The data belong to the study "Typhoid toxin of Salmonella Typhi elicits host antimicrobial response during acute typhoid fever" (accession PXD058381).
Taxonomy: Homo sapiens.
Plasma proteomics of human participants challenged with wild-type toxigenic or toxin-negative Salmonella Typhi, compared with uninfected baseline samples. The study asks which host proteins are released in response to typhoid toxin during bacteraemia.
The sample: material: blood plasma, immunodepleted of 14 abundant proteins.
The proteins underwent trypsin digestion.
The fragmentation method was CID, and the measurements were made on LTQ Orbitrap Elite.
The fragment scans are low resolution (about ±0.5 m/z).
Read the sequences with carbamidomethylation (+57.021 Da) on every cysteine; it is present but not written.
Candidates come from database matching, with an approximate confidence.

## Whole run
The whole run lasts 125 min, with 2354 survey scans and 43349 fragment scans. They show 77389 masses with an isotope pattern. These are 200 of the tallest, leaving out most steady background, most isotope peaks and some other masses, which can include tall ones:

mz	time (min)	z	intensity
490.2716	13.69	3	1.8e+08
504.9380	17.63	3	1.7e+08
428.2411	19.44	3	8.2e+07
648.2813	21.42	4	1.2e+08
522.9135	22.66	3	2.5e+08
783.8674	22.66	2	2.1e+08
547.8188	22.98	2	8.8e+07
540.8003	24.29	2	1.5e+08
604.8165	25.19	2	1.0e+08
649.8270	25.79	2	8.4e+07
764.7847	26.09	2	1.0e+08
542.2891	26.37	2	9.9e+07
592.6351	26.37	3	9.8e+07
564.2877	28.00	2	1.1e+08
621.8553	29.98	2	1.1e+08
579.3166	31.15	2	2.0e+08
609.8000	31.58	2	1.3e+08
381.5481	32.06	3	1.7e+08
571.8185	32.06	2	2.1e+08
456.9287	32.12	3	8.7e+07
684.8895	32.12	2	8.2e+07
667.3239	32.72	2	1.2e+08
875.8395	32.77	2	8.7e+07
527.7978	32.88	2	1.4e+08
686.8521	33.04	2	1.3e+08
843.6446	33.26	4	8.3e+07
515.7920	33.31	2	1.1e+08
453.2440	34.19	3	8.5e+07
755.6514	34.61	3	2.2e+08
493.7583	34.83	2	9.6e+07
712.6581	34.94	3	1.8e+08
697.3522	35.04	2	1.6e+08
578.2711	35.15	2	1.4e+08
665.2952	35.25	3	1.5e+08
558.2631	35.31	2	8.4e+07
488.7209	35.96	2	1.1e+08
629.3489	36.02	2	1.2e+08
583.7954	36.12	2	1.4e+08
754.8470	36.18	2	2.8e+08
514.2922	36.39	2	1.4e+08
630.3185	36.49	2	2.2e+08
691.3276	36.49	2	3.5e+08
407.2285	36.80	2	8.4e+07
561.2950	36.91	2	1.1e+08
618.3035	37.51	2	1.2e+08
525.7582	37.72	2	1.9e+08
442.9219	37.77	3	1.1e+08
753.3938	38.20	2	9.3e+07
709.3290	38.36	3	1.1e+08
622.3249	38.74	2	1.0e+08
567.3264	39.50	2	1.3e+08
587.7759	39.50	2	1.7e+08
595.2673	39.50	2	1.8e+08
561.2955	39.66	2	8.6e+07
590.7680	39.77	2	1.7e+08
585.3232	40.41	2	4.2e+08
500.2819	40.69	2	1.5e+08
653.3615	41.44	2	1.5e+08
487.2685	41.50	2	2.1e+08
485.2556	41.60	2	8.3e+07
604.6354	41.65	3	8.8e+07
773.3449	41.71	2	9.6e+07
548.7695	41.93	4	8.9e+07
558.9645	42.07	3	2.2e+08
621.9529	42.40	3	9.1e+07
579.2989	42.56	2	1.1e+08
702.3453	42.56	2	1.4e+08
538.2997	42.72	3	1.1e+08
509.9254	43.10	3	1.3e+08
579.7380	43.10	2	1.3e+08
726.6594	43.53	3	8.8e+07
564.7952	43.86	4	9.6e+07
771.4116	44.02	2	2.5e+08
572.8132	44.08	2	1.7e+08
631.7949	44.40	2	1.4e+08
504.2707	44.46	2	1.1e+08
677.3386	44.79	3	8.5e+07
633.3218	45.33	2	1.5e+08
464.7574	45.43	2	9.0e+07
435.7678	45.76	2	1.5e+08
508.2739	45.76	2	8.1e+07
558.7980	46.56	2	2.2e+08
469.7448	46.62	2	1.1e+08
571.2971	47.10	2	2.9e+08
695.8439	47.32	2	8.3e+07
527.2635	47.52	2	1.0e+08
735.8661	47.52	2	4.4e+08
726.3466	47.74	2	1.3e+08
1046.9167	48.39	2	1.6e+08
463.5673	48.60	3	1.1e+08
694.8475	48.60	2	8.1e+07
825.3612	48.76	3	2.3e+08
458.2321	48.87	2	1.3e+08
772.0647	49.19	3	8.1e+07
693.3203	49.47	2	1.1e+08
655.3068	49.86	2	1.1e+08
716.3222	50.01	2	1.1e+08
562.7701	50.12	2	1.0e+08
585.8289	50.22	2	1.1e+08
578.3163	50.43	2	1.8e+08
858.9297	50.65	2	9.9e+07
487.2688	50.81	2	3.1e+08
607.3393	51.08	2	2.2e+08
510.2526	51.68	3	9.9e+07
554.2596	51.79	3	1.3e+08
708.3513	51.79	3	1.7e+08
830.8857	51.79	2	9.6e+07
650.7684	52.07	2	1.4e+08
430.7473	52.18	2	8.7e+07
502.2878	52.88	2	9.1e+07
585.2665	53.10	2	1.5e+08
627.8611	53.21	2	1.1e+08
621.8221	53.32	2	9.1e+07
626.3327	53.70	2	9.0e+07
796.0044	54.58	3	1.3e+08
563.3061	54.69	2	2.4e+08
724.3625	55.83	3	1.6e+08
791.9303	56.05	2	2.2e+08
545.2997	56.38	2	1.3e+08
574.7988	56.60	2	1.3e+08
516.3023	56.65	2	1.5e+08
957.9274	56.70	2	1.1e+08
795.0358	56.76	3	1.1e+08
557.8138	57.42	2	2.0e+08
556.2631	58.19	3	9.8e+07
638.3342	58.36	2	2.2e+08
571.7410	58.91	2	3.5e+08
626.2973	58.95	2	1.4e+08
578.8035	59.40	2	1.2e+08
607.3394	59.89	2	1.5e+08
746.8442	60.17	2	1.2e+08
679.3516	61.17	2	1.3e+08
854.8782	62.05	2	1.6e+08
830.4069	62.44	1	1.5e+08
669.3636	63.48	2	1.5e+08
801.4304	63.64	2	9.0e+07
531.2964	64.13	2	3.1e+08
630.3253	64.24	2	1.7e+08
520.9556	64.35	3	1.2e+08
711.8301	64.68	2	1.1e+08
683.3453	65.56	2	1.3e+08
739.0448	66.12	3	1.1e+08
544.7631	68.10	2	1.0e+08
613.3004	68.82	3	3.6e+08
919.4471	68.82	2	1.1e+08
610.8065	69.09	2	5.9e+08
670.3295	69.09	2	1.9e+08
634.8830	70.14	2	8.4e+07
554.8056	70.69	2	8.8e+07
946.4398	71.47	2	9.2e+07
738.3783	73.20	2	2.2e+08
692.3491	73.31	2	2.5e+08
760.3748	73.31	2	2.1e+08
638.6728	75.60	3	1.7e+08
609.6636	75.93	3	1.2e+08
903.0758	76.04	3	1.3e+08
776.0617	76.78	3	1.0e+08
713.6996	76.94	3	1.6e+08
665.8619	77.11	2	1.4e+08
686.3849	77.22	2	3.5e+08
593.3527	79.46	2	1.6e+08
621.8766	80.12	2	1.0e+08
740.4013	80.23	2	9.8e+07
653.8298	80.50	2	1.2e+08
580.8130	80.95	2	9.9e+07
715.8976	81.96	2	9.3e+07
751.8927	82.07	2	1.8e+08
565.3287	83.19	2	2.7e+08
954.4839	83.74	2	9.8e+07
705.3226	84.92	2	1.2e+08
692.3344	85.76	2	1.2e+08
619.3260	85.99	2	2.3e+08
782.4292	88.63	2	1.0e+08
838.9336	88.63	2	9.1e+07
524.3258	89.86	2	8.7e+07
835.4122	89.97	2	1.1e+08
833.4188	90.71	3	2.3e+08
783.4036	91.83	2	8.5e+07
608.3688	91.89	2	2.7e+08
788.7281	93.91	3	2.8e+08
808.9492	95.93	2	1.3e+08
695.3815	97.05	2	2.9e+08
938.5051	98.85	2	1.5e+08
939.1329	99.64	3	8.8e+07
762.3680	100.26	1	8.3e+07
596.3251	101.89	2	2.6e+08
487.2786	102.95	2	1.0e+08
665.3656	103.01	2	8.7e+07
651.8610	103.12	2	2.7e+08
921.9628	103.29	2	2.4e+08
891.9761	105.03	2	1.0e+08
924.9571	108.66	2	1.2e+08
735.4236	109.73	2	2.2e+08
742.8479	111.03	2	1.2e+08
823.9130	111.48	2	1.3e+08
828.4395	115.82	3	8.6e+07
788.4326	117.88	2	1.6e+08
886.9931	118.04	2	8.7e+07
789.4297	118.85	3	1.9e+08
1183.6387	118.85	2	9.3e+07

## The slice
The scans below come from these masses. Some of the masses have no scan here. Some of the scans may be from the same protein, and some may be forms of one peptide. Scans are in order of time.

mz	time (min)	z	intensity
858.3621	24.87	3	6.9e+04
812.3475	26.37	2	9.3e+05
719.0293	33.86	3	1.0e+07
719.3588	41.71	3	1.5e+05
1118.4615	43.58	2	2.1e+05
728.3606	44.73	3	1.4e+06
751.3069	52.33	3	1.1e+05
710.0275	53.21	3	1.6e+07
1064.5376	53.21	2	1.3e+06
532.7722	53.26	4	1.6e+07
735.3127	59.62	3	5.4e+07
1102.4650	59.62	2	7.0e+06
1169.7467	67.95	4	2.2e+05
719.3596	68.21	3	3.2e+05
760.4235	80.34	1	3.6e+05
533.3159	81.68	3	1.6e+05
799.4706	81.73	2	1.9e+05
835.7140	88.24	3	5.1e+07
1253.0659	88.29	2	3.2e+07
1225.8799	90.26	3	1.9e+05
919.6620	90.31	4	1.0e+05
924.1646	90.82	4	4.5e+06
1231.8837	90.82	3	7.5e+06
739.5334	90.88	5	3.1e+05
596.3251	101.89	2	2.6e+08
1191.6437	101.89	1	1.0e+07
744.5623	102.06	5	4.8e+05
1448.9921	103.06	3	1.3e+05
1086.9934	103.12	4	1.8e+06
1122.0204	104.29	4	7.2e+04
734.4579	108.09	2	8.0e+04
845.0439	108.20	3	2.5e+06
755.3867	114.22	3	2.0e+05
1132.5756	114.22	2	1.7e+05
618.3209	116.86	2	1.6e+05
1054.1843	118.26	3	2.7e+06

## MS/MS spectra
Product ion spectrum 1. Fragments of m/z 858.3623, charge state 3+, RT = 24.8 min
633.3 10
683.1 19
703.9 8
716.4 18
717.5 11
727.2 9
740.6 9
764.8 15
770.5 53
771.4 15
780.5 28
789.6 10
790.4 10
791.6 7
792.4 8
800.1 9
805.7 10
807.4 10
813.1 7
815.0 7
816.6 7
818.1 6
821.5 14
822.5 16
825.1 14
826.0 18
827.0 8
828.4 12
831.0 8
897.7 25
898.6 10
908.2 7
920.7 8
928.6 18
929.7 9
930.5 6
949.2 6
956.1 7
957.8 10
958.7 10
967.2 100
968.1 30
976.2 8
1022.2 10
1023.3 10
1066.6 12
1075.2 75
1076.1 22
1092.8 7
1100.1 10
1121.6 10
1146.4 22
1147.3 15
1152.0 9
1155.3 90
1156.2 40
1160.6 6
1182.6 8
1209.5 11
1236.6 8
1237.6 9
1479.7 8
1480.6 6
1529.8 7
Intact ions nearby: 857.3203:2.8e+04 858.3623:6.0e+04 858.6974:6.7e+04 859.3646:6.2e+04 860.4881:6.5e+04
Assignment: TYCSEPEKVDKDN(-nh3)EDFQESNR [moderate, 70%]; something else [very low, 30%]
Protein: Ceruloplasmin (CP, P00450), if the peptide is right
Peak annotations: 633.3 y5; 683.1 y11 2+; 727.2 b12 2+; 740.6 y12 2+; 770.5 y19 3+; 780.5 y6; 825.1 y20 3+; 831.0 b14-H2O 2+; 897.7 b15 2+; 967.2 y16 2+; 1075.2 y18 2+; 1121.6 y9; 1155.3 y19 2+; 1209.5 b10; 1236.6 y10 or y20 2+; 1479.7 y12; 1480.6 y12 isotope

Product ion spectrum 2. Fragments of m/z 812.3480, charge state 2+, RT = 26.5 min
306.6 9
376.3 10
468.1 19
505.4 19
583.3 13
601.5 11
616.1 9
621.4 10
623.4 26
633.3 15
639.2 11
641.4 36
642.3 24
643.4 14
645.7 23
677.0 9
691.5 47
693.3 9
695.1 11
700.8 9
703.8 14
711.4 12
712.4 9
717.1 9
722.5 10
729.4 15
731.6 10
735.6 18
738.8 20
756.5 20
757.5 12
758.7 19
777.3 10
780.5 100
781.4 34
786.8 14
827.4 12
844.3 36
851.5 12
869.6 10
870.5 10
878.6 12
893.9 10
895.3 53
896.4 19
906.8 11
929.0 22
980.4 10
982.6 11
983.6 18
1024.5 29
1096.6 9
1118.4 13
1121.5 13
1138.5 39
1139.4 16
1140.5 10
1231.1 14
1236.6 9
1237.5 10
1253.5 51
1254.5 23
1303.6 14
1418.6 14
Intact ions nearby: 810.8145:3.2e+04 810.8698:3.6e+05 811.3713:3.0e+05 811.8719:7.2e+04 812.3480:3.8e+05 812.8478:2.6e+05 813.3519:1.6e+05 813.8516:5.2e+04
Assignment: (fo)-VDKDNEDFQESNR [high, 85%]; something else [very low, 15%]
Protein: Ceruloplasmin (CP, P00450)
Peak annotations: 376.3 y3; 468.1 b4-H2O; 505.4 y4; 583.3 b5-NH3; 633.3 y5; 691.5 y11 2+; 711.4 b6-H2O; 729.4 b6; 780.5 y6; 781.4 y6 isotope; 827.4 b7-NH3; 844.3 b7; 895.3 y7; 896.4 y7 isotope; 1024.5 y8; 1121.5 y9-NH3; 1138.5 y9; 1139.4 y9 isotope; 1236.6 y10-NH3; 1253.5 y10; 1254.5 y10 isotope

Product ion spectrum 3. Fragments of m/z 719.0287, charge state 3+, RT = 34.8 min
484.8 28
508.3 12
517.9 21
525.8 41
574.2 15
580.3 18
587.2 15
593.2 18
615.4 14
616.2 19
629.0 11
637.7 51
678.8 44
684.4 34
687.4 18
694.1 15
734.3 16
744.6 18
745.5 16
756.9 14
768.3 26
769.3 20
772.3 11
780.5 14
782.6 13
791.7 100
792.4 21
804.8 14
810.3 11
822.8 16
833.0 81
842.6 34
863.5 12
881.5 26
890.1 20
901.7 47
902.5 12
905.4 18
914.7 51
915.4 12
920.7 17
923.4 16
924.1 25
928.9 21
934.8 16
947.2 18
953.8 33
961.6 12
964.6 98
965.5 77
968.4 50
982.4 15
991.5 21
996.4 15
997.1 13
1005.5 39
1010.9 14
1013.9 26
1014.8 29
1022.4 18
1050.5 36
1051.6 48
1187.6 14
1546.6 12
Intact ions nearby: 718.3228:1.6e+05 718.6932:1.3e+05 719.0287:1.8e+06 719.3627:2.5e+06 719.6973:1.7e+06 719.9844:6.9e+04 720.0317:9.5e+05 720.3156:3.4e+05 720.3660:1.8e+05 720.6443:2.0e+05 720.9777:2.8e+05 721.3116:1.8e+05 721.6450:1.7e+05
Assignment: NLASRPYTFHSHGITYYK [very high, 99%]
Protein: Ceruloplasmin (CP, P00450)
Peak annotations: 525.8 b9 2+; 574.2 y4; 616.2 b16 3+; 629.0 b11-H2O 2+; 637.7 b11 2+; 687.4 y5; 744.6 y6; 791.7 b14 2+; 833.0 b15-H2O 2+; 863.5 y7-H2O; 881.5 y7; 914.7 b16-H2O 2+; 923.4 b16 2+; 928.9 y15 2+; 964.6 y16 2+; 968.4 y8; 1050.5 b9; 1187.6 b10

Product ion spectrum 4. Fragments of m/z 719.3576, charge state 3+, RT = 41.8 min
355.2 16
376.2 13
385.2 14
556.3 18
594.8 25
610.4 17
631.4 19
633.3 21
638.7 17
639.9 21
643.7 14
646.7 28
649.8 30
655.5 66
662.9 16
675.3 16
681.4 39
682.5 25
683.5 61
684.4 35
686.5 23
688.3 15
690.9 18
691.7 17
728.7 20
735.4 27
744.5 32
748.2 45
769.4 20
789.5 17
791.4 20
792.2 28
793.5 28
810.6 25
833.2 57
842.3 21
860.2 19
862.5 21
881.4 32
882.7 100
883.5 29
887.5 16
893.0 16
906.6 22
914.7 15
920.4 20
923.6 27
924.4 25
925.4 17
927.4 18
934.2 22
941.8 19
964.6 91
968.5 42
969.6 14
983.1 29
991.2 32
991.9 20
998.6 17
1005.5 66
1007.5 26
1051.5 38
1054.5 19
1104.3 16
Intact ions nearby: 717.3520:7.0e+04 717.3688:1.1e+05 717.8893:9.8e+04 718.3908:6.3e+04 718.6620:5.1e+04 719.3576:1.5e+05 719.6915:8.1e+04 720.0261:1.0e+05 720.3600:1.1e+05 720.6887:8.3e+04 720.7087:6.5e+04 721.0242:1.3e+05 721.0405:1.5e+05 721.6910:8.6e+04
Compared with scan 3, the neutral mass is about 0.99 Da heavier. Recurring here: that scan's y6, y7, y8 and y16 2+.
Assignment: N(deam)LASRPYTFHSHGITYYK [high, 90%]
Protein: Ceruloplasmin (CP, P00450)
Peak annotations: 594.8 b10 2+; 681.4 y17 3+; 735.4 b13 2+; 744.5 y6; 792.2 b14 2+; 881.4 y7; 887.5 b8-NH3; 964.6 y16 2+; 968.5 y8; 969.6 y8 isotope; 1005.5 b17 2+; 1051.5 b9

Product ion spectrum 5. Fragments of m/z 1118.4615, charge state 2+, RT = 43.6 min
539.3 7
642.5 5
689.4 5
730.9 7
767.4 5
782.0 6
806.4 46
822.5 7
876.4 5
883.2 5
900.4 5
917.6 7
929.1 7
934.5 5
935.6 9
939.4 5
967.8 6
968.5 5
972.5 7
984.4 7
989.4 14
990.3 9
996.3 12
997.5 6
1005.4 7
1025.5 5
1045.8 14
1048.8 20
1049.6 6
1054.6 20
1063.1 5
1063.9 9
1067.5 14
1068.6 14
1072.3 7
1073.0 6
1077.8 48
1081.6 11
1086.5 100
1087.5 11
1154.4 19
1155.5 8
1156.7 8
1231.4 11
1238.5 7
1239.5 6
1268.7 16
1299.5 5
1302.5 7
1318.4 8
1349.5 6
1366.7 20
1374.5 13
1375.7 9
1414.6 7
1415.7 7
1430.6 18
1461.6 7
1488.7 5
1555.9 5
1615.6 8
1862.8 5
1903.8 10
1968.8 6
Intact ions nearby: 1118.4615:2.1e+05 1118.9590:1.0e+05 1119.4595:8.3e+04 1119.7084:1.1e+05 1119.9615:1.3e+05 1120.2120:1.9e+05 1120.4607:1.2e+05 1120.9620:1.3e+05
Assignment: MHSM(ox)NGFM(ox)YGNQPGLTMCK [moderate, 80%]; M(ox)HSMNGFM(ox)YGNQPGLTMCK [very low, 15%]
Same sequence; the site is what is uncertain.
Protein: Ceruloplasmin (CP, P00450)
Peak annotations, taking the likeliest candidate: 539.3 y4; 782.0 y13 2+; 806.4 y7; 917.6 y8-NH3; 934.5 y8; 968.5 b8; 984.4 y17 2+; 1045.8 b18 2+; 1048.8 y9; 1049.6 y9 isotope; 1268.7 y11; 1302.5 b11; 1415.7 y12; 1430.6 b12; 1862.8 y16-H2O

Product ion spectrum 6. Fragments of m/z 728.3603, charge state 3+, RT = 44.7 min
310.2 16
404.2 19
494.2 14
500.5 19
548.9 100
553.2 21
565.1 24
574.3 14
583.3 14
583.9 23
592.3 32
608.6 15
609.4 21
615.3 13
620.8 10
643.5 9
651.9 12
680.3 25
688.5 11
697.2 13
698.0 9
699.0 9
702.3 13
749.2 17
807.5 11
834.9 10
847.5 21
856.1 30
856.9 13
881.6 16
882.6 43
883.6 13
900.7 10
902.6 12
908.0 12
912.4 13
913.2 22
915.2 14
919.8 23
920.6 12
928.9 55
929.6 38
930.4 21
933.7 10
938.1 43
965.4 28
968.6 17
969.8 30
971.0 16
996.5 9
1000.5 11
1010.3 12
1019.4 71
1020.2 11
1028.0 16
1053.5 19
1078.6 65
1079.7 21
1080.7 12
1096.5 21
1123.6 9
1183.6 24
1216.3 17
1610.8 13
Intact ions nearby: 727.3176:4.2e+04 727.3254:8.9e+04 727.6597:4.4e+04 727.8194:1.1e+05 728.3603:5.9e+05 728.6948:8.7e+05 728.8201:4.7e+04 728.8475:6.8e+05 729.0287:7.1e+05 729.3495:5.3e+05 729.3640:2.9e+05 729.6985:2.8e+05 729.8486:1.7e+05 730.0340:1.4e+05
Relative to scan 3, this peptide measures about 27.99 Da heavier. Shared peaks include scan 3's y4, y7, y8 and y15 2+. Moved by the same mass, divided by the ion's charge: scan 3's b9 to 1078.6, b11 2+ to 651.9.
Assignment: (fo)-NLASRPYTFHSHGITYYK [moderate, 80%]; something else [very low, 20%]
Protein: Ceruloplasmin (CP, P00450), if the peptide is right
Peak annotations: 310.2 y2; 553.2 y9 2+ or b5-NH3; 574.3 y4; 608.6 b10 2+; 651.9 b11 2+; 749.2 b13 2+; 807.5 y13 2+; 856.1 b15 2+; 881.6 y7; 928.9 y15 2+; 968.6 y8; 1019.4 b17 2+; 1078.6 b9; 1079.7 b9 isotope

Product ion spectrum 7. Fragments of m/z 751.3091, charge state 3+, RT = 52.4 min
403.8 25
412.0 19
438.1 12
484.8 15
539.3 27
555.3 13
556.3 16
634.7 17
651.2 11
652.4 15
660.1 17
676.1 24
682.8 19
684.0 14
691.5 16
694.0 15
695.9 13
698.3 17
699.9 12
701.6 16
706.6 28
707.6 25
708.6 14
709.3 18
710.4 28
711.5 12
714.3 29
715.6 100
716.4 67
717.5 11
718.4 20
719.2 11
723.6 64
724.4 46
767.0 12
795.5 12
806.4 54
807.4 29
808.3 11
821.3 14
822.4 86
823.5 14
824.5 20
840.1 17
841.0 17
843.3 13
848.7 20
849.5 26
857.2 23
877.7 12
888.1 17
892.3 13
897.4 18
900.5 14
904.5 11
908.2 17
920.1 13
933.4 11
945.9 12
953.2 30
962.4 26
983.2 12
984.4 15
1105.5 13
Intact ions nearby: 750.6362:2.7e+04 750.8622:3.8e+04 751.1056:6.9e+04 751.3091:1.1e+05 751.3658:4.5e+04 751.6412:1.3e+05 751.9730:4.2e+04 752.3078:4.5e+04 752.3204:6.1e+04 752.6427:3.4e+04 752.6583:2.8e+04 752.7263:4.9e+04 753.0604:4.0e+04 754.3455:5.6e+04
Assignment: MHSM(ox)NGFM(diox)YGNQPGLTMCK [low, 45%]; M(ox)HSMNGFM(diox)YGNQPGLTMCK [very low, 35%]; M(ox)HSM(diox)NGFMYGNQPGLTMCK [very low, 10%]
Same sequence; the site is what is uncertain.
Protein: Ceruloplasmin (CP, P00450)
Peak annotations, taking the likeliest candidate: 438.1 y3; 539.3 y4; 652.4 y5; 660.1 b11 2+; 709.3 y6; 723.6 b12 2+; 806.4 y7; 807.4 y7 isotope; 821.3 b7; 908.2 b16 2+; 984.4 b8; 1105.5 y10

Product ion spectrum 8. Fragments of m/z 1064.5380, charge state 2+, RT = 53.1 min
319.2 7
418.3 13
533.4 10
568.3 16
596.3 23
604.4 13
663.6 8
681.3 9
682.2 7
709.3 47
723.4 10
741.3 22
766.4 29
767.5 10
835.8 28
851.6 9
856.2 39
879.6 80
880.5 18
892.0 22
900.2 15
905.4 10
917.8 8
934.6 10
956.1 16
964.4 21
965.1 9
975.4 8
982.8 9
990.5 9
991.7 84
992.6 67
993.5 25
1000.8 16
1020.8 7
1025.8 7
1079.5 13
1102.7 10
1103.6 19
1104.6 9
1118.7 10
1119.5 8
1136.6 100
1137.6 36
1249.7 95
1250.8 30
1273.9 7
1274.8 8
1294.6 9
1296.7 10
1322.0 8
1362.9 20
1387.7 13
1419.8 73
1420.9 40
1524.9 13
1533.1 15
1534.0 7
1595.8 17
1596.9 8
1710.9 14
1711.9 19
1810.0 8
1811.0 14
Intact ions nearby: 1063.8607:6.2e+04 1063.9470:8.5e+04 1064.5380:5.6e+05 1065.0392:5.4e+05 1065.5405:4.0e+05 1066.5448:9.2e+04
Assignment: AEEEHLGILGPQLHADVGDK [very high, 99%]
Protein: Ceruloplasmin (CP, P00450)
Peak annotations: 319.2 y3; 418.3 y4; 533.4 y5; 568.3 a5; 596.3 b5; 604.4 y6; 681.3 a6; 709.3 b6; 723.4 y7-H2O; 741.3 y7; 766.4 b7; 767.5 b7 isotope; 835.8 y16 2+; 856.2 b16 2+; 879.6 b8; 880.5 b8 isotope; 900.2 y17 2+; 991.7 b19 2+; 1079.5 y10; 1136.6 y11; 1137.6 y11 isotope; 1249.7 y12; 1250.8 y12 isotope; 1362.9 y13; 1387.7 b13; 1419.8 y14; 1420.9 y14 isotope; 1524.9 b14; 1595.8 b15; 1596.9 b15 isotope; 1710.9 b16; 1810.0 b17

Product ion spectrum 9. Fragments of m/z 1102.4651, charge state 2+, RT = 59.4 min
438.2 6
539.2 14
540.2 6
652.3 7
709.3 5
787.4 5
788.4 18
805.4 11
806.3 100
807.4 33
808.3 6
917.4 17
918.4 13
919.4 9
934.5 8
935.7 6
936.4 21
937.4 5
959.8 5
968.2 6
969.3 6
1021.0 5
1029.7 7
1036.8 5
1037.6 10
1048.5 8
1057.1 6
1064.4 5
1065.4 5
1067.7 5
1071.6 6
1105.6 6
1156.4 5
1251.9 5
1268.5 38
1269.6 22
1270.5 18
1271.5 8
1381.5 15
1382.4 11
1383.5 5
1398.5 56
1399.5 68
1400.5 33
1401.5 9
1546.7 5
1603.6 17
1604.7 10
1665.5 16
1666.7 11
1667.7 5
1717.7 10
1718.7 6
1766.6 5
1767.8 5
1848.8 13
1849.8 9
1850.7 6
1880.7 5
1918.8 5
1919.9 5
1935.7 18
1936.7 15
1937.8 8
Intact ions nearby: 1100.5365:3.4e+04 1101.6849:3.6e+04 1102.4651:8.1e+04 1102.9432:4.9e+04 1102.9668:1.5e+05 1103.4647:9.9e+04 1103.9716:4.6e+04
Assignment: MHSMNGFMYGNQPGLTMCK [very high, 99%]
Protein: Ceruloplasmin (CP, P00450)
Peak annotations: 438.2 y3; 539.2 y4; 540.2 y4 isotope; 652.3 y5; 709.3 y6; 805.4 b7; 806.3 y7; 807.4 y7 isotope; 917.4 y8-NH3; 934.5 y8; 936.4 b8; 937.4 b8 isotope; 1036.8 y18 2+; 1048.5 y9; 1105.6 y10; 1156.4 b10; 1268.5 y11; 1269.6 y11 isotope; 1270.5 b11; 1271.5 b11 isotope; 1381.5 b12-NH3; 1382.4 b12-NH3 isotope; 1398.5 b12; 1399.5 y12; 1400.5 y12 isotope; 1546.7 y13; 1603.6 y14; 1604.7 y14 isotope; 1665.5 b15; 1666.7 b15 isotope; 1717.7 y15; 1718.7 y15 isotope; 1766.6 b16; 1767.8 b16 isotope; 1848.8 y16; 1849.8 y16 isotope; 1880.7 b17-NH3; 1918.8 y17-NH3; 1919.9 y17-NH3 isotope; 1935.7 y17; 1936.7 y17 isotope

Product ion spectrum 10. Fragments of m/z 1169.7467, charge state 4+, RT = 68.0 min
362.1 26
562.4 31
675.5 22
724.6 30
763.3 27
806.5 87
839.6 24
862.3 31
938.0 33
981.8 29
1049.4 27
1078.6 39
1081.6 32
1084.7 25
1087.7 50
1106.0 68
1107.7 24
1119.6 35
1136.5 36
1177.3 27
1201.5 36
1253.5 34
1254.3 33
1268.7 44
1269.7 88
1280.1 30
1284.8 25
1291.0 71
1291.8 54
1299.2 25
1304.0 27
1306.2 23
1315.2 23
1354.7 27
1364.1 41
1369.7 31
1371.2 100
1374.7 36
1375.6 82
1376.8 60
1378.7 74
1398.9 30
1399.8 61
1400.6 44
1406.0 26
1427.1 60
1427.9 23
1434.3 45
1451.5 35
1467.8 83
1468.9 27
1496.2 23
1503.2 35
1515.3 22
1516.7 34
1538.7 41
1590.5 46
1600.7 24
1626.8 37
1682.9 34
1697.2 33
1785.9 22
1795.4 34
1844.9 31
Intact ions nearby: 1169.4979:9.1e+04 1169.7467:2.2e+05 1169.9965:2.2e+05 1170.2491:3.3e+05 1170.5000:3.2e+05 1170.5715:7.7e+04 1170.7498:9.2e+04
Assignment: MFTTAPDQVDKEDEDFQESNKMHSM(ox)NGFMYGNQPGLTMCK via the M+1 peak [very low, 25%]; MFTTAPDQVDKEDEDFQESNKM(ox)HSMNGFMYGNQPGLTMCK via the M+1 peak [very low, 20%]; MFTTAPDQVDKEDEDFQESNKMHSMNGFM(ox)YGNQPGLTMCK via the M+1 peak [very low, 15%]; M(ox)FTTAPDQVDKEDEDFQESNKMHSMNGFMYGNQPGLTMCK via the M+1 peak [very low, 15%]; something else [very low, 25%]
Same sequence; the site is what is uncertain.
Protein: Ceruloplasmin (CP, P00450), if the peptide is right
Peak annotations, taking the likeliest candidate: 362.1 b3-H2O; 806.5 y7; 862.3 b15 2+; 938.0 b24 3+; 1107.7 b19 2+; 1268.7 y11; 1291.0 b33 3+; 1375.6 y35 3+; 1399.8 y12; 1406.0 b24 2+

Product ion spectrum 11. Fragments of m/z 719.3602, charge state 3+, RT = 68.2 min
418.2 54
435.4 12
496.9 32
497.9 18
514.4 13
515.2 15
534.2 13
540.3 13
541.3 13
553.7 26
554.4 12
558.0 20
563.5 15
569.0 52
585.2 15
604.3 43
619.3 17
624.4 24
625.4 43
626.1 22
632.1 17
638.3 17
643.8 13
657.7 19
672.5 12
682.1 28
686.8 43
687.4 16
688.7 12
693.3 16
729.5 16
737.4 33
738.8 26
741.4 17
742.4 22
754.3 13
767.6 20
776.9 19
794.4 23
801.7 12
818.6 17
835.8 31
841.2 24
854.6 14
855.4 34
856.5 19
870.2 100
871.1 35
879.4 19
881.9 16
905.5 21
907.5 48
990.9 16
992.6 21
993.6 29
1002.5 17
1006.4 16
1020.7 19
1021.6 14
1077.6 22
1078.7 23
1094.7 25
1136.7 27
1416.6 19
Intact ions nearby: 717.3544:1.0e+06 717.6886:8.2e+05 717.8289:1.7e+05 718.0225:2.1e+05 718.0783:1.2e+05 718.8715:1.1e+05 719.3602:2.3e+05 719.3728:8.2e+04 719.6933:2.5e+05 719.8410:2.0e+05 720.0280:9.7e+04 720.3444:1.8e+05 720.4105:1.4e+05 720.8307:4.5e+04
Relative to scan 8, this peptide measures about 28.00 Da heavier. Recurring here: that scan's y4, y6, y7, y11 and y16 2+. Shifted by that mass, divided by the ion's charge: scan 8's b5 to 624.4, b6 to 737.4, b7 to 794.4, b8 to 907.5, b16 2+ to 870.2.
Assignment: (fo)-AEEEHLGILGPQLHADVGDK [moderate, 75%]; something else [very low, 25%]
Protein: Ceruloplasmin (CP, P00450), if the peptide is right
Peak annotations: 418.2 y4; 540.3 y10 2+; 569.0 y11 2+; 604.3 y6; 624.4 b5; 625.4 y12 2+; 682.1 y13 2+; 686.8 y19 3+; 737.4 b6; 741.4 y7; 776.9 b14 2+; 794.4 b7; 835.8 y16 2+; 854.6 y8; 870.2 b16 2+; 907.5 b8; 1002.5 b9-H2O; 1077.6 b10; 1136.7 y11

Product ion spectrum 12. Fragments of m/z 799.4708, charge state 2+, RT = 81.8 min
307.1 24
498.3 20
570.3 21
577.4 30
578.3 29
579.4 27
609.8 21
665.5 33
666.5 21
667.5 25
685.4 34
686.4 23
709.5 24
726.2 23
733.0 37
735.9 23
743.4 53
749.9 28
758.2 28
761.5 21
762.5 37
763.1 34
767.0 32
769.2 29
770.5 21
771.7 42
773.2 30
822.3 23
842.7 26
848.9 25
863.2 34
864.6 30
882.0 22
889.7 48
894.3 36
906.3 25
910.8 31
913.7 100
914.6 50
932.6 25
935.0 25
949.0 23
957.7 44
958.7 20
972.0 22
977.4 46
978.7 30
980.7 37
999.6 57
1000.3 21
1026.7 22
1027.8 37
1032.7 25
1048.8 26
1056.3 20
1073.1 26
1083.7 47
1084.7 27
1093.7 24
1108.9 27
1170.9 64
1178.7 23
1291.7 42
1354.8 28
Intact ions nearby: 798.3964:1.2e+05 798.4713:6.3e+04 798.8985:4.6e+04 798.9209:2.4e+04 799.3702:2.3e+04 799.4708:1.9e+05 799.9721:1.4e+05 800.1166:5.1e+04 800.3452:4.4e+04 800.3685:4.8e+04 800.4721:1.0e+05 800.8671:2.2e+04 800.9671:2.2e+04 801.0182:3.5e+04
Assignment: KDIASGLIGPLIICK [very high, 99%]
Protein: Ceruloplasmin (CP, P00450)
Peak annotations: 307.1 y2; 498.3 b5-NH3; 667.5 b7-H2O; 685.4 b7; 743.4 y6; 770.5 a8; 913.7 y8; 914.6 y8 isotope; 1026.7 y9; 1083.7 y10; 1084.7 y10 isotope; 1170.9 y11; 1178.7 b12; 1291.7 b13; 1354.8 y13

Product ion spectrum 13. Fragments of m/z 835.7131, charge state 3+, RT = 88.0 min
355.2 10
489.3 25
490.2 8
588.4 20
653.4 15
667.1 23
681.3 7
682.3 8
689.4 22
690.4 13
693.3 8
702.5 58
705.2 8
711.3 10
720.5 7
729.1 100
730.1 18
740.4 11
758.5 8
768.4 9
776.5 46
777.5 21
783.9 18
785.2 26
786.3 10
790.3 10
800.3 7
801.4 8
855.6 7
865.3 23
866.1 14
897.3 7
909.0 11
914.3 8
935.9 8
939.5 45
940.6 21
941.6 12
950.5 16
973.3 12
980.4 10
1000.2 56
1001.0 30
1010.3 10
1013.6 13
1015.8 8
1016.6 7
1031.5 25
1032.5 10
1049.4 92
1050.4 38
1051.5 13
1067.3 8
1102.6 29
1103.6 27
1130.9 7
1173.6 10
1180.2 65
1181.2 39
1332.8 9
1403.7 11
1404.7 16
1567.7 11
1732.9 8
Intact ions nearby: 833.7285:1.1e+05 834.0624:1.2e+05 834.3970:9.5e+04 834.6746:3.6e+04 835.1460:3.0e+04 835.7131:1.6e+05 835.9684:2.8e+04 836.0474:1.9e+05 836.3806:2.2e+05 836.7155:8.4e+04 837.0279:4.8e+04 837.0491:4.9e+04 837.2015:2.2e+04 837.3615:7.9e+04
Assignment: SGAGTEDSACIPWAYYSTVDQVK [very high, 99%]
Protein: Ceruloplasmin (CP, P00450)
Peak annotations: 489.3 y4; 490.2 y4 isotope; 588.4 y5; 667.1 b13 2+; 689.4 y6; 693.3 b14-H2O 2+; 702.5 b14 2+; 705.2 b8; 729.1 y12 2+; 758.5 y7-H2O; 776.5 y7; 777.5 y7 isotope; 783.9 b15 2+; 865.3 b16 2+ or y14 2+; 909.0 b17 2+; 935.9 y16-NH3 2+ or y16-H2O 2+; 939.5 y8; 940.6 y8 isotope; 950.5 b18-H2O 2+; 1000.2 b19-H2O 2+; 1031.5 b11-H2O; 1032.5 b11-H2O isotope; 1049.4 b11; 1050.4 b11 isotope; 1102.6 y9; 1130.9 b21 2+; 1173.6 y10; 1180.2 b22 2+; 1403.7 b14

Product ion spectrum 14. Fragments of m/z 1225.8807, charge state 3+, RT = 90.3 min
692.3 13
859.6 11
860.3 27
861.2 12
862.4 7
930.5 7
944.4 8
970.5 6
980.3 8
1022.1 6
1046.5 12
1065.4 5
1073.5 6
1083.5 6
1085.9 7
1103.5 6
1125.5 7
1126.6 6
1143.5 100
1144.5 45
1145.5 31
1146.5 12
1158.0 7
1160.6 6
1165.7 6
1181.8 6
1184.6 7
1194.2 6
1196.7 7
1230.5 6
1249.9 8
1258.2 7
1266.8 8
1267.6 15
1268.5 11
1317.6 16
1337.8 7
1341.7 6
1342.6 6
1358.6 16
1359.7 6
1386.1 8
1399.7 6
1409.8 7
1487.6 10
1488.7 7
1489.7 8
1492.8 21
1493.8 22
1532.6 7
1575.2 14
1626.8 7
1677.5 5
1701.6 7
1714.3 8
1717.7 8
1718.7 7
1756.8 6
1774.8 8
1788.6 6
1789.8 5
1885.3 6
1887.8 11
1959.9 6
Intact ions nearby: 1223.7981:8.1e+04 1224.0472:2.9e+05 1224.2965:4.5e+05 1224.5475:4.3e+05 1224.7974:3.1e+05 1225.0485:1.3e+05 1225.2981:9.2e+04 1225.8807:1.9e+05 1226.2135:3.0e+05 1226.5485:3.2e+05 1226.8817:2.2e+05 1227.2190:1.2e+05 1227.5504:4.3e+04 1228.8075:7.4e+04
Assignment: ADDKVYPGEQYTYMLLATEEQSPGEGD(-h2o)GNCVTR [very low, 20%]; ADDKVYPGEQYTYMLLATEEQSPGEGDGNCVT(-h2o)R [very low, 15%]; something else [moderate, 65%]
Same sequence; the site is what is uncertain.
Protein: Ceruloplasmin (CP, P00450), if the peptide is right
Peak annotations, taking the likeliest candidate: 692.3 b6; 859.6 y16 2+; 860.3 y8; 861.2 y8 isotope; 944.4 b16 2+; 980.3 b17 2+; 1046.5 y10; 1073.5 y20 2+; 1103.5 b10; 1143.5 y11; 1144.5 y11 isotope; 1230.5 y12; 1258.2 b22-H2O 2+; 1358.6 y13; 1359.7 y13 isotope; 1399.7 b25-H2O 2+; 1487.6 y14; 1488.7 y14 isotope; 1492.8 y27 2+; 1717.7 y16; 1718.7 y16 isotope; 1756.8 b15-H2O; 1774.8 b15; 1788.6 y17; 1789.8 y17 isotope; 1887.8 b16

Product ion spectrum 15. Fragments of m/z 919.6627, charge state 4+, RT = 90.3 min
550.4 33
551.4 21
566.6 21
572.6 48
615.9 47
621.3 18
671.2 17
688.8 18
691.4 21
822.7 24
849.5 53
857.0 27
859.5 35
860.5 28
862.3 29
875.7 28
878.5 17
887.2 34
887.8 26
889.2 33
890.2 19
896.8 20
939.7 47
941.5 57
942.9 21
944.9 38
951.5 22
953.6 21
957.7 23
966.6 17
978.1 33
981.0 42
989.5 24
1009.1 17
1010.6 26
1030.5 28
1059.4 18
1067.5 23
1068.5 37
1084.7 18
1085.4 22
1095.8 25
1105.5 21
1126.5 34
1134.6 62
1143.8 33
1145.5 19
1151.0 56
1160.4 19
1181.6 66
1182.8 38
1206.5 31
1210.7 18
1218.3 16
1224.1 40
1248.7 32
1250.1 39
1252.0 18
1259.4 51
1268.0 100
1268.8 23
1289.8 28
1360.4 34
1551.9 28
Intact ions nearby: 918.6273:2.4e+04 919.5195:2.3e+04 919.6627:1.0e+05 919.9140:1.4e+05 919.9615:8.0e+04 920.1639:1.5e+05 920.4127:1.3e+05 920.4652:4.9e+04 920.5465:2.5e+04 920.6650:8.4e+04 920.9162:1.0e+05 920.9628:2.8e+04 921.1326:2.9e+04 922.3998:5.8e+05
Assignment: ADDKVYPGEQYTYMLLATEEQSPGEGD(-h2o)GNCVTR [very low, 15%]; ADDKVYPGEQYTYMLLATEEQSPGEGDGNCVT(-h2o)R [very low, 10%]; ADDKVYPGEQYTYMLLATEEQSPGE(-h2o)GDGNCVTR [very low, 5%]; something else [moderate, 70%]
Same sequence; the site is what is uncertain.
Protein: Ceruloplasmin (CP, P00450), if the peptide is right
Peak annotations, taking the likeliest candidate: 615.9 y12 2+; 859.5 y16 2+; 887.8 b15 2+; 944.9 b16 2+; 951.5 y18 2+; 989.5 y9; 1030.5 b18 2+; 1143.8 y11; 1224.1 b21 2+

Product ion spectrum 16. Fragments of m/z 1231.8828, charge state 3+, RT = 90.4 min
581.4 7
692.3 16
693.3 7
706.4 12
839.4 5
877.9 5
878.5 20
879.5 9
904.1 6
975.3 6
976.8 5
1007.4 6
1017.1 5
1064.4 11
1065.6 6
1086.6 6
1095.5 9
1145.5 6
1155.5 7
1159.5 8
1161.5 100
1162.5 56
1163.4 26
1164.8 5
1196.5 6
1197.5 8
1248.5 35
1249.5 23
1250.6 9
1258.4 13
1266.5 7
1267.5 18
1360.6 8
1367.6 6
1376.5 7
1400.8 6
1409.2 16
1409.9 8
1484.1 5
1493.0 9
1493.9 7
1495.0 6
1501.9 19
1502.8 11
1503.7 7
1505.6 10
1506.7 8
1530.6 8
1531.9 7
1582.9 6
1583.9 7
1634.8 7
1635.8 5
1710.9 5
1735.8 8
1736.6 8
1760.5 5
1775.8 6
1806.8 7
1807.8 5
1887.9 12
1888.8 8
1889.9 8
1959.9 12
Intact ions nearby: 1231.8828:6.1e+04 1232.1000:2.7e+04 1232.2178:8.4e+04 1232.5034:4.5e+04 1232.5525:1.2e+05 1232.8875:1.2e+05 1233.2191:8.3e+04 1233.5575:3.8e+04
Assignment: ADDKVYPGEQYTYMLLATEEQSPGEGDGNCVTR [very high, 99%]
Protein: Ceruloplasmin (CP, P00450)
Peak annotations: 581.4 y11 2+; 692.3 b6; 693.3 b6 isotope; 706.4 y6; 878.5 y8; 879.5 y8 isotope; 904.1 y17 2+; 975.3 b9; 1007.4 y9; 1017.1 y19 2+; 1064.4 y10; 1065.6 y10 isotope; 1095.5 b19 2+; 1159.5 b20 2+; 1161.5 y11; 1162.5 y11 isotope; 1248.5 y12; 1258.4 b22-H2O 2+; 1266.5 b11; 1267.5 b22 2+; 1367.6 b12; 1376.5 y13; 1501.9 y27 2+; 1505.6 y14; 1506.7 y14 isotope; 1530.6 b13; 1634.8 y15; 1635.8 y15 isotope; 1735.8 y16; 1736.6 y16 isotope; 1760.5 b32 2+; 1806.8 y17; 1807.8 y17 isotope; 1887.9 b16; 1888.8 b16 isotope

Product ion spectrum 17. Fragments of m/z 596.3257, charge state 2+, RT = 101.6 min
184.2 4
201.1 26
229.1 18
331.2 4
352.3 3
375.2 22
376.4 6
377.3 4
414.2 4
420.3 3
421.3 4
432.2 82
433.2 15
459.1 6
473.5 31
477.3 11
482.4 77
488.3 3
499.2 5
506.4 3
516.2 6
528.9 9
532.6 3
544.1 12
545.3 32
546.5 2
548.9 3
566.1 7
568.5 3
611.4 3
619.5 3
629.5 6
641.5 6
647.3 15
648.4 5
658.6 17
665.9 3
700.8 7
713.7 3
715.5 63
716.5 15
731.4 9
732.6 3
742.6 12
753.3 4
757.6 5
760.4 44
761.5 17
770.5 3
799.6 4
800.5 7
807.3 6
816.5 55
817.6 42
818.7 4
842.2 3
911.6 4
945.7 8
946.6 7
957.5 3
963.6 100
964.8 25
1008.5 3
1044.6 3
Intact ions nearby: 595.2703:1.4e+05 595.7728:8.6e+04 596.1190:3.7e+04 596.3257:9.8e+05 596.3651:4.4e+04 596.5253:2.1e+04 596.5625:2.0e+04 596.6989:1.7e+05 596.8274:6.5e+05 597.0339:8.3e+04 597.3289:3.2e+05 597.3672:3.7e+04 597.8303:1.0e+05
Assignment: DIFTGLIGPMK [very high, 99%]
Protein: Ceruloplasmin (CP, P00450)
Peak annotations: 201.1 a2; 229.1 b2; 375.2 y3; 376.4 y3 isotope; 414.2 y4-H2O; 432.2 y4; 433.2 y4 isotope; 473.5 y9-H2O 2+; 477.3 b4; 482.4 y9 2+; 516.2 b5-H2O; 545.3 y5; 546.5 y5 isotope; 641.5 y6-NH3; 647.3 b6; 648.4 b6 isotope; 658.6 y6; 715.5 y7; 716.5 y7 isotope; 760.4 b7; 761.5 b7 isotope; 816.5 y8; 963.6 y9; 964.8 y9 isotope

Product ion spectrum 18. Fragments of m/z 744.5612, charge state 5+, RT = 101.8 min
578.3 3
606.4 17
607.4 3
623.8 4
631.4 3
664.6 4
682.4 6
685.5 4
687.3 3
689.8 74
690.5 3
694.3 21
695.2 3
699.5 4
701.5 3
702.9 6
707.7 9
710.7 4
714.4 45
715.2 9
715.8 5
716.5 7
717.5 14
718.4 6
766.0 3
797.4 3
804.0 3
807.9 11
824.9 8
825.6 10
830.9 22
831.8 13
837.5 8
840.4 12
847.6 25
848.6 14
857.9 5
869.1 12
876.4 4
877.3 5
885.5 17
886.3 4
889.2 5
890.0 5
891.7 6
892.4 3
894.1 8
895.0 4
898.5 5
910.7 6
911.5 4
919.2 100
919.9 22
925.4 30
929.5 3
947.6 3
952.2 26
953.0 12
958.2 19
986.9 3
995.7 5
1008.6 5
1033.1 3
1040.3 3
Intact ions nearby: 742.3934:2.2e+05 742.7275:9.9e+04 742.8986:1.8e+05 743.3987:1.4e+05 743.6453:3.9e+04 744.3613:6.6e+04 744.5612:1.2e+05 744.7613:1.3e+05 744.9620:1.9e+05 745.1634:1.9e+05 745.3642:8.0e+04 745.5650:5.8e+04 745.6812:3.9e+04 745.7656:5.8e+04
Assignment: unidentified

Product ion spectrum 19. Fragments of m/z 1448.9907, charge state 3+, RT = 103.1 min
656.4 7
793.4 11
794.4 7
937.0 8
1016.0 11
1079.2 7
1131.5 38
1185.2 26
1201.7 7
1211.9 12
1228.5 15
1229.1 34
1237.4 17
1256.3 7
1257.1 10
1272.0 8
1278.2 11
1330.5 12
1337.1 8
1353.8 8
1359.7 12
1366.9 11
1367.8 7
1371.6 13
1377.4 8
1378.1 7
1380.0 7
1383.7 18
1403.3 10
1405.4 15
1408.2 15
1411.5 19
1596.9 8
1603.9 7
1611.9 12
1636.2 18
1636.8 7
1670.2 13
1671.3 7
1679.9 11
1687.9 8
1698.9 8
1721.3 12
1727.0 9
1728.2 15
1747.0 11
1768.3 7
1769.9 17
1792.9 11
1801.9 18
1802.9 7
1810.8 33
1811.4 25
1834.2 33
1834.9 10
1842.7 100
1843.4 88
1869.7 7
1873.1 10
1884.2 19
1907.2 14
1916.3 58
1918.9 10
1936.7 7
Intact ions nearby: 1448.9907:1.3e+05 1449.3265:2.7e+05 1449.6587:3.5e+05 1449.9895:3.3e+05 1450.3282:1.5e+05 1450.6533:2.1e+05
Assignment: DTANLFPQTSLTLHM(ox)WPDTEGTFNVECLTTDHYTGGMK [high, 90%]
Protein: Ceruloplasmin (CP, P00450)
Peak annotations: 656.4 y6; 793.4 y7; 794.4 y7 isotope; 1016.0 y18 2+; 1131.5 y20 2+; 1237.4 b22 2+ or y22 2+; 1330.5 y23 2+; 1383.7 y12; 1408.2 b25-H2O 2+; 1611.9 y14; 1636.2 y28 2+; 1670.2 y29-H2O 2+; 1842.7 y32 2+; 1873.1 b16 or y16; 1916.3 y33 2+

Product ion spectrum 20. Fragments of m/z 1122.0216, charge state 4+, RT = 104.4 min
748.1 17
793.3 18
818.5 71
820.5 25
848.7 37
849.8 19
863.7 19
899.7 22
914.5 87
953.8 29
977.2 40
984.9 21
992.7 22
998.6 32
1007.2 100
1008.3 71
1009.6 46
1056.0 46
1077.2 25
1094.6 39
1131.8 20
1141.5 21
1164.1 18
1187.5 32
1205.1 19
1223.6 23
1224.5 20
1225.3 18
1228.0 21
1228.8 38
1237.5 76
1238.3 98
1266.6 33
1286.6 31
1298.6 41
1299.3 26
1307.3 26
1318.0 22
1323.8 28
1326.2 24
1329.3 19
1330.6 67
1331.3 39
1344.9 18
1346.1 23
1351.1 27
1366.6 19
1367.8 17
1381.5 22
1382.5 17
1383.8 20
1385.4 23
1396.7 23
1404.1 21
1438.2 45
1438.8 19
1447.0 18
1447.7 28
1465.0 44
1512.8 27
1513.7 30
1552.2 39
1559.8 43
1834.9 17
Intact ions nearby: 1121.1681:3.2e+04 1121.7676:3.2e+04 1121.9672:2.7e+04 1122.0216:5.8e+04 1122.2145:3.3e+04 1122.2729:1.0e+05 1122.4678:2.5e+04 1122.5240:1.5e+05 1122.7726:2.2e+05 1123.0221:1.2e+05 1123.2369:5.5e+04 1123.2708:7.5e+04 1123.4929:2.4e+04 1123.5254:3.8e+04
Compared with scan 19, this peptide measures about 140.11 Da heavier. The peaks in common include scan 19's y7, y12 and y23 2+.
Assignment: RDTANLFPQTSLTLHMWPDTEGTFNVECLTTDHYTGGMK [high, 90%]
Protein: Ceruloplasmin (CP, P00450)
Peak annotations: 793.3 y7; 818.5 b7; 848.7 b15 2+; 1007.2 b17 2+; 1009.6 y9; 1056.0 b18 2+; 1223.6 y11; 1224.5 y11 isotope; 1228.0 b21 2+ or y22-H2O 2+; 1237.5 y22 2+; 1307.3 b23 2+; 1330.6 y23 2+; 1366.6 y12-NH3; 1383.8 y12; 1512.8 y13; 1513.7 y13 isotope; 1552.2 b27 2+

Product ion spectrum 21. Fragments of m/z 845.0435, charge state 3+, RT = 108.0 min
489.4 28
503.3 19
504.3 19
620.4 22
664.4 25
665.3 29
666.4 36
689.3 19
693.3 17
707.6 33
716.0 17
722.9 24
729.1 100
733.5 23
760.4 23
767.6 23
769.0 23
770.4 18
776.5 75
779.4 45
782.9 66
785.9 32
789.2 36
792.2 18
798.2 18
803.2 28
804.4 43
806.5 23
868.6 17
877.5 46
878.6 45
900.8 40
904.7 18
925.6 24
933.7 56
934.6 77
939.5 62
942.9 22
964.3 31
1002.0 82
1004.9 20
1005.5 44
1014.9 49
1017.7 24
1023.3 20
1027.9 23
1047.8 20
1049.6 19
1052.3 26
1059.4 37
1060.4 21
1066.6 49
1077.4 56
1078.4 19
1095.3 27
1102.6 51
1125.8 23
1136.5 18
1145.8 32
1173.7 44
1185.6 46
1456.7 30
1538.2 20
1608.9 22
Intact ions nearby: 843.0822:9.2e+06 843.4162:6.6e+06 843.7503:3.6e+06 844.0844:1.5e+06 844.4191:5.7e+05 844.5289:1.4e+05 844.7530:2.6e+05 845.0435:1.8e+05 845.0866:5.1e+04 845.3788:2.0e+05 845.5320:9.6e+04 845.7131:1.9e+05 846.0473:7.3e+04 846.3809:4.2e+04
Against scan 13, this peptide measures about 27.99 Da heavier. The peaks in common include that scan's y4, y6, y7, y8, y9, y10 and y12 2+. Shifted by that mass, divided by the ion's charge: scan 13's b8 to 733.5, b11 to 1077.4, b15 2+ to 798.2.
Assignment: (fo)-SGAGTEDSACIPWAYYSTVDQVK [moderate, 65%]; S(fo)GAGTEDSACIPWAYYSTVDQVK [very low, 15%]; SGAGT(fo)EDSACIPWAYYSTVDQVK [very low, 5%]; something else [very low, 15%]
Same sequence; the site is what is uncertain.
Protein: Ceruloplasmin (CP, P00450)
Peak annotations, taking the likeliest candidate: 489.4 y4; 503.3 a6; 689.3 y6; 707.6 b14-H2O 2+; 729.1 y12 2+; 733.5 b8; 776.5 y7; 798.2 b15 2+; 804.4 b9; 939.5 y8; 964.3 b10; 1002.0 y17 2+; 1023.3 b19 2+; 1066.6 y18 2+; 1077.4 b11; 1078.4 b11 isotope; 1102.6 y9; 1145.8 y20 2+; 1173.7 y10; 1456.7 y12

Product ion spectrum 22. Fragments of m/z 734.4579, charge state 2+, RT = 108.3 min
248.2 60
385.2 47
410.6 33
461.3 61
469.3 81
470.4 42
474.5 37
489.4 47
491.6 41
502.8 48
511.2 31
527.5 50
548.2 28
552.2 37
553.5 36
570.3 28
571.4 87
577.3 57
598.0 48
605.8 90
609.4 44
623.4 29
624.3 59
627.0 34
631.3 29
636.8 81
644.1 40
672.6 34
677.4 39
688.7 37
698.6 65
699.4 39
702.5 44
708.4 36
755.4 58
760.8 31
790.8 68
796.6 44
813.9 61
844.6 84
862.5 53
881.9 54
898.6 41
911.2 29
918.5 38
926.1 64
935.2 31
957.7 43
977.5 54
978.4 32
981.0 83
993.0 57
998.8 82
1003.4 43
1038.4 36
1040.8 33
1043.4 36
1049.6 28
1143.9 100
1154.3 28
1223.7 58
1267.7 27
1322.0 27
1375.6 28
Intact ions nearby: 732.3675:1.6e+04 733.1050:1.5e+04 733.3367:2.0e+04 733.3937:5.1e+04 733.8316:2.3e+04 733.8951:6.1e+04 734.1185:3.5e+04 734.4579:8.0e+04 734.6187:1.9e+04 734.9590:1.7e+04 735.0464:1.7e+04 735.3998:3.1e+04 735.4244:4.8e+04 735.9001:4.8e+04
Assignment: KPVWLGFLGPIIK [very high, 99%]
Protein: Ceruloplasmin (CP, P00450)
Peak annotations: 511.2 b4; 527.5 y5; 623.4 y6-NH3; 624.3 b5; 844.6 y8; 957.7 y9; 998.8 b9; 1143.9 y10; 1322.0 b12

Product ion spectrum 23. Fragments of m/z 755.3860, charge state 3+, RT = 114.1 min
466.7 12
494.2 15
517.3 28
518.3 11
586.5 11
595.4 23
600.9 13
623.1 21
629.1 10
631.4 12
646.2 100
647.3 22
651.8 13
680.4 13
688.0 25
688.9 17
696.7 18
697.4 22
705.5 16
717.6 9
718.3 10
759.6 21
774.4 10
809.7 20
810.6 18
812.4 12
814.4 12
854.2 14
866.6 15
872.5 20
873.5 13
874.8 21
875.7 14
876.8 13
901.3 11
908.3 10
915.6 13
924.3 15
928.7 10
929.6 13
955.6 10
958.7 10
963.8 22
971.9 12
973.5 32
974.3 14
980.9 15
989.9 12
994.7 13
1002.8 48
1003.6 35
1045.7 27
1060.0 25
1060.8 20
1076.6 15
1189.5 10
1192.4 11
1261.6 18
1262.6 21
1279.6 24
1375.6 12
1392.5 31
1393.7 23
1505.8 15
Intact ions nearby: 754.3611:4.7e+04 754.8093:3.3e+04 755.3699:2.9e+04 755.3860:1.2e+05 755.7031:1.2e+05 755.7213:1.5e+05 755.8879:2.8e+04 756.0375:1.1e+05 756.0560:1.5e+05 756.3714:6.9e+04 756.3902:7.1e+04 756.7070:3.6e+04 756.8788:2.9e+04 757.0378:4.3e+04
Assignment: LFPTVFDENESLLLEDNIR [very high, 99%]
Protein: Ceruloplasmin (CP, P00450)
Peak annotations: 517.3 y4; 518.3 y4 isotope; 631.4 b11-H2O 2+; 646.2 y5; 647.3 y5 isotope; 688.0 b12-H2O 2+; 705.5 b6; 759.6 y6; 854.2 y14 2+; 872.5 y7; 873.5 y7 isotope; 874.8 b15 2+; 1002.8 y17 2+; 1045.7 b18 2+; 1192.4 b10; 1279.6 b11; 1392.5 b12; 1505.8 b13

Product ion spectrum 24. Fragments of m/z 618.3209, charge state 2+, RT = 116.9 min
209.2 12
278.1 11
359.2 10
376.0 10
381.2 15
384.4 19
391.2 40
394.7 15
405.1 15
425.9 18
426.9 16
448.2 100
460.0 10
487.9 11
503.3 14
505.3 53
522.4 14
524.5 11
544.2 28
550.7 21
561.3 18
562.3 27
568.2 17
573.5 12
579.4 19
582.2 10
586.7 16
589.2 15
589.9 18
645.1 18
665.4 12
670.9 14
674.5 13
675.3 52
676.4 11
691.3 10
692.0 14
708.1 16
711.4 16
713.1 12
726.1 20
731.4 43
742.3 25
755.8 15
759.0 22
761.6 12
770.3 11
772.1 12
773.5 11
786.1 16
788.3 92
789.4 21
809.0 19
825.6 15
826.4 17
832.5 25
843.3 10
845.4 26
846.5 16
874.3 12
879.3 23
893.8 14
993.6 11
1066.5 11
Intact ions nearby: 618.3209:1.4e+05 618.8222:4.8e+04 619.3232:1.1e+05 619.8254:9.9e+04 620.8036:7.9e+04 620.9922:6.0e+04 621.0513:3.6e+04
Assignment: (fo)-DIFTGLIGPM(ox)K [high, 85%]; something else [very low, 15%]
Protein: Ceruloplasmin (CP, P00450)
Peak annotations: 391.2 y3; 448.2 y4; 505.3 b4; 544.2 b5-H2O or y5-NH3; 561.3 y5; 562.3 b5; 674.5 y6; 675.3 b6; 676.4 b6 isotope; 731.4 y7; 770.3 b7-H2O; 788.3 b7; 789.4 b7 isotope; 832.5 y8; 845.4 b8; 846.5 b8 isotope

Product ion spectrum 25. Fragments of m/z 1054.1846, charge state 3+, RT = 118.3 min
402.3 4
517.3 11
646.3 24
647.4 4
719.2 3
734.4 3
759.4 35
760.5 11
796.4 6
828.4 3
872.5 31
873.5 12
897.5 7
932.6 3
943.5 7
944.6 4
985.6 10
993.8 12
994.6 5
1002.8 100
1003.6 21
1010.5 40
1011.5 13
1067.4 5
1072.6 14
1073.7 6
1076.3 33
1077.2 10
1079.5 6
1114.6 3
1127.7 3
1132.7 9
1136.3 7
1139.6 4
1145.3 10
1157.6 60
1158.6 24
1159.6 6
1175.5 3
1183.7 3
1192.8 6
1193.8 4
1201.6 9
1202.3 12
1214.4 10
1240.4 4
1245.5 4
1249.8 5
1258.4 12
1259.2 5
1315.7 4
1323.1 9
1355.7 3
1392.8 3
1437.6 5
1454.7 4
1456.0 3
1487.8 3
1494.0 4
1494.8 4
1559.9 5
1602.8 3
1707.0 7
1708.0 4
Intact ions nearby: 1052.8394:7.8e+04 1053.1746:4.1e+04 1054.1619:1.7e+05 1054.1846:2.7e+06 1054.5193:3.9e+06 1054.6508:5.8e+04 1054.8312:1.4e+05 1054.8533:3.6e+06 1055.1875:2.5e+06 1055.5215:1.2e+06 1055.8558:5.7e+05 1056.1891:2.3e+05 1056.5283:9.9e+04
Against scan 23, this peptide measures about 896.40 Da heavier. The peaks in common include scan 23's y4, y5, y6, y7 and y17 2+. Moved by the same mass, divided by the ion's charge: scan 23's b15 2+ to 1323.1 (b22 2+ here), b18 2+ to 1494.0 (b25 2+ here).
Assignment: DVDKEFYLFPTVFDENESLLLEDNIR [very high, 99%]
Protein: Ceruloplasmin (CP, P00450)
Peak annotations: 402.3 y3; 517.3 y4; 646.3 y5; 647.4 y5 isotope; 734.4 b6; 759.4 y6; 760.5 y6 isotope; 872.5 y7; 873.5 y7 isotope; 897.5 b7; 985.6 y8; 993.8 y17-H2O 2+; 1002.8 y17 2+; 1010.5 b8; 1011.5 b8 isotope; 1072.6 y9; 1073.7 y9 isotope; 1076.3 y18 2+; 1079.5 b18-H2O 2+; 1132.7 y19 2+; 1139.6 b9-H2O; 1145.3 b19 2+; 1157.6 b9; 1158.6 b9 isotope; 1183.7 y10-H2O; 1201.6 y10 or b20 2+; 1214.4 y20 2+; 1258.4 b21 2+; 1315.7 y11; 1323.1 b22 2+; 1355.7 b11; 1454.7 b12; 1494.0 b25 2+; 1559.9 y13

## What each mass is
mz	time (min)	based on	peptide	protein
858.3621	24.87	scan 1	TYCSEPEKVDKDN(-nh3)EDFQESNR (uncertain)	CP, if the peptide is right
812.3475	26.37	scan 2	(fo)-VDKDNEDFQESNR	CP
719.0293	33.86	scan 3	NLASRPYTFHSHGITYYK	CP
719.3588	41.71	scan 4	N(deam)LASRPYTFHSHGITYYK	CP
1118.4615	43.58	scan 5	MHSM(ox)NGFM(ox)YGNQPGLTMCK (site uncertain)	CP
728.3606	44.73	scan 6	(fo)-NLASRPYTFHSHGITYYK (uncertain)	CP, if the peptide is right
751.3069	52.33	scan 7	MHSM(ox)NGFM(diox)YGNQPGLTMCK (site uncertain)	CP
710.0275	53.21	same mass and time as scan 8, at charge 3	AEEEHLGILGPQLHADVGDK	CP
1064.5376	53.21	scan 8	AEEEHLGILGPQLHADVGDK	CP
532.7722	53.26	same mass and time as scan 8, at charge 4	AEEEHLGILGPQLHADVGDK	CP
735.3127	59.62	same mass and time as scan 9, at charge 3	MHSMNGFMYGNQPGLTMCK	CP
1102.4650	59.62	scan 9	MHSMNGFMYGNQPGLTMCK	CP
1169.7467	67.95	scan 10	MFTTAPDQVDKEDEDFQESNKMHSM(ox)NGFMYGNQPGLTMCK via the M+1 peak (only a guess)	CP, if the peptide is right
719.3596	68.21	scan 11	(fo)-AEEEHLGILGPQLHADVGDK (uncertain)	CP, if the peptide is right
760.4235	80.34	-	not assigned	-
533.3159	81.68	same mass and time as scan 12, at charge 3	KDIASGLIGPLIICK	CP
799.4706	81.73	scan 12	KDIASGLIGPLIICK	CP
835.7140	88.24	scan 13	SGAGTEDSACIPWAYYSTVDQVK	CP
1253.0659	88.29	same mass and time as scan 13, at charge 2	SGAGTEDSACIPWAYYSTVDQVK	CP
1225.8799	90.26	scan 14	ADDKVYPGEQYTYMLLATEEQSPGEGD(-h2o)GNCVTR (only a guess)	CP, if the peptide is right
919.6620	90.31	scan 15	ADDKVYPGEQYTYMLLATEEQSPGEGD(-h2o)GNCVTR (only a guess)	CP, if the peptide is right
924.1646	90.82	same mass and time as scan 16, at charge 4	ADDKVYPGEQYTYMLLATEEQSPGEGDGNCVTR	CP
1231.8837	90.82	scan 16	ADDKVYPGEQYTYMLLATEEQSPGEGDGNCVTR	CP
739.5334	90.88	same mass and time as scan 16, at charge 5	ADDKVYPGEQYTYMLLATEEQSPGEGDGNCVTR	CP
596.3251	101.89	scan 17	DIFTGLIGPMK	CP
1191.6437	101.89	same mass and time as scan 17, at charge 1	DIFTGLIGPMK	CP
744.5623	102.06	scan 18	not assigned	-
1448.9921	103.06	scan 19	DTANLFPQTSLTLHM(ox)WPDTEGTFNVECLTTDHYTGGMK	CP
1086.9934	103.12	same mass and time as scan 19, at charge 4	DTANLFPQTSLTLHM(ox)WPDTEGTFNVECLTTDHYTGGMK	CP
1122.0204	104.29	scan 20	RDTANLFPQTSLTLHMWPDTEGTFNVECLTTDHYTGGMK	CP
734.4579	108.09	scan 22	KPVWLGFLGPIIK	CP
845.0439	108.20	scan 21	(fo)-SGAGTEDSACIPWAYYSTVDQVK (site uncertain)	CP
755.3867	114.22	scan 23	LFPTVFDENESLLLEDNIR	CP
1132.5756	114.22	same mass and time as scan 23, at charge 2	LFPTVFDENESLLLEDNIR	CP
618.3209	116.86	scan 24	(fo)-DIFTGLIGPM(ox)K	CP
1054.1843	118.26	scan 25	DVDKEFYLFPTVFDENESLLLEDNIR	CP

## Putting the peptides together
- Scans 2, 3, 4, 5, 7, 8, 9, 12, 13, 16, 17, 19, 20, 21, 22, 23, 24 and 25: 13 peptides of Ceruloplasmin (CP, P00450). These scans cover residues 86-98, 111-128, 145-177, 187-201, 246-258, 548-558, 573-598, 620-638, 672-710, 800-819 and 865-887 of its 1065 residues. Scans 1, 6, 10, 11, 14 and 15 may belong here too.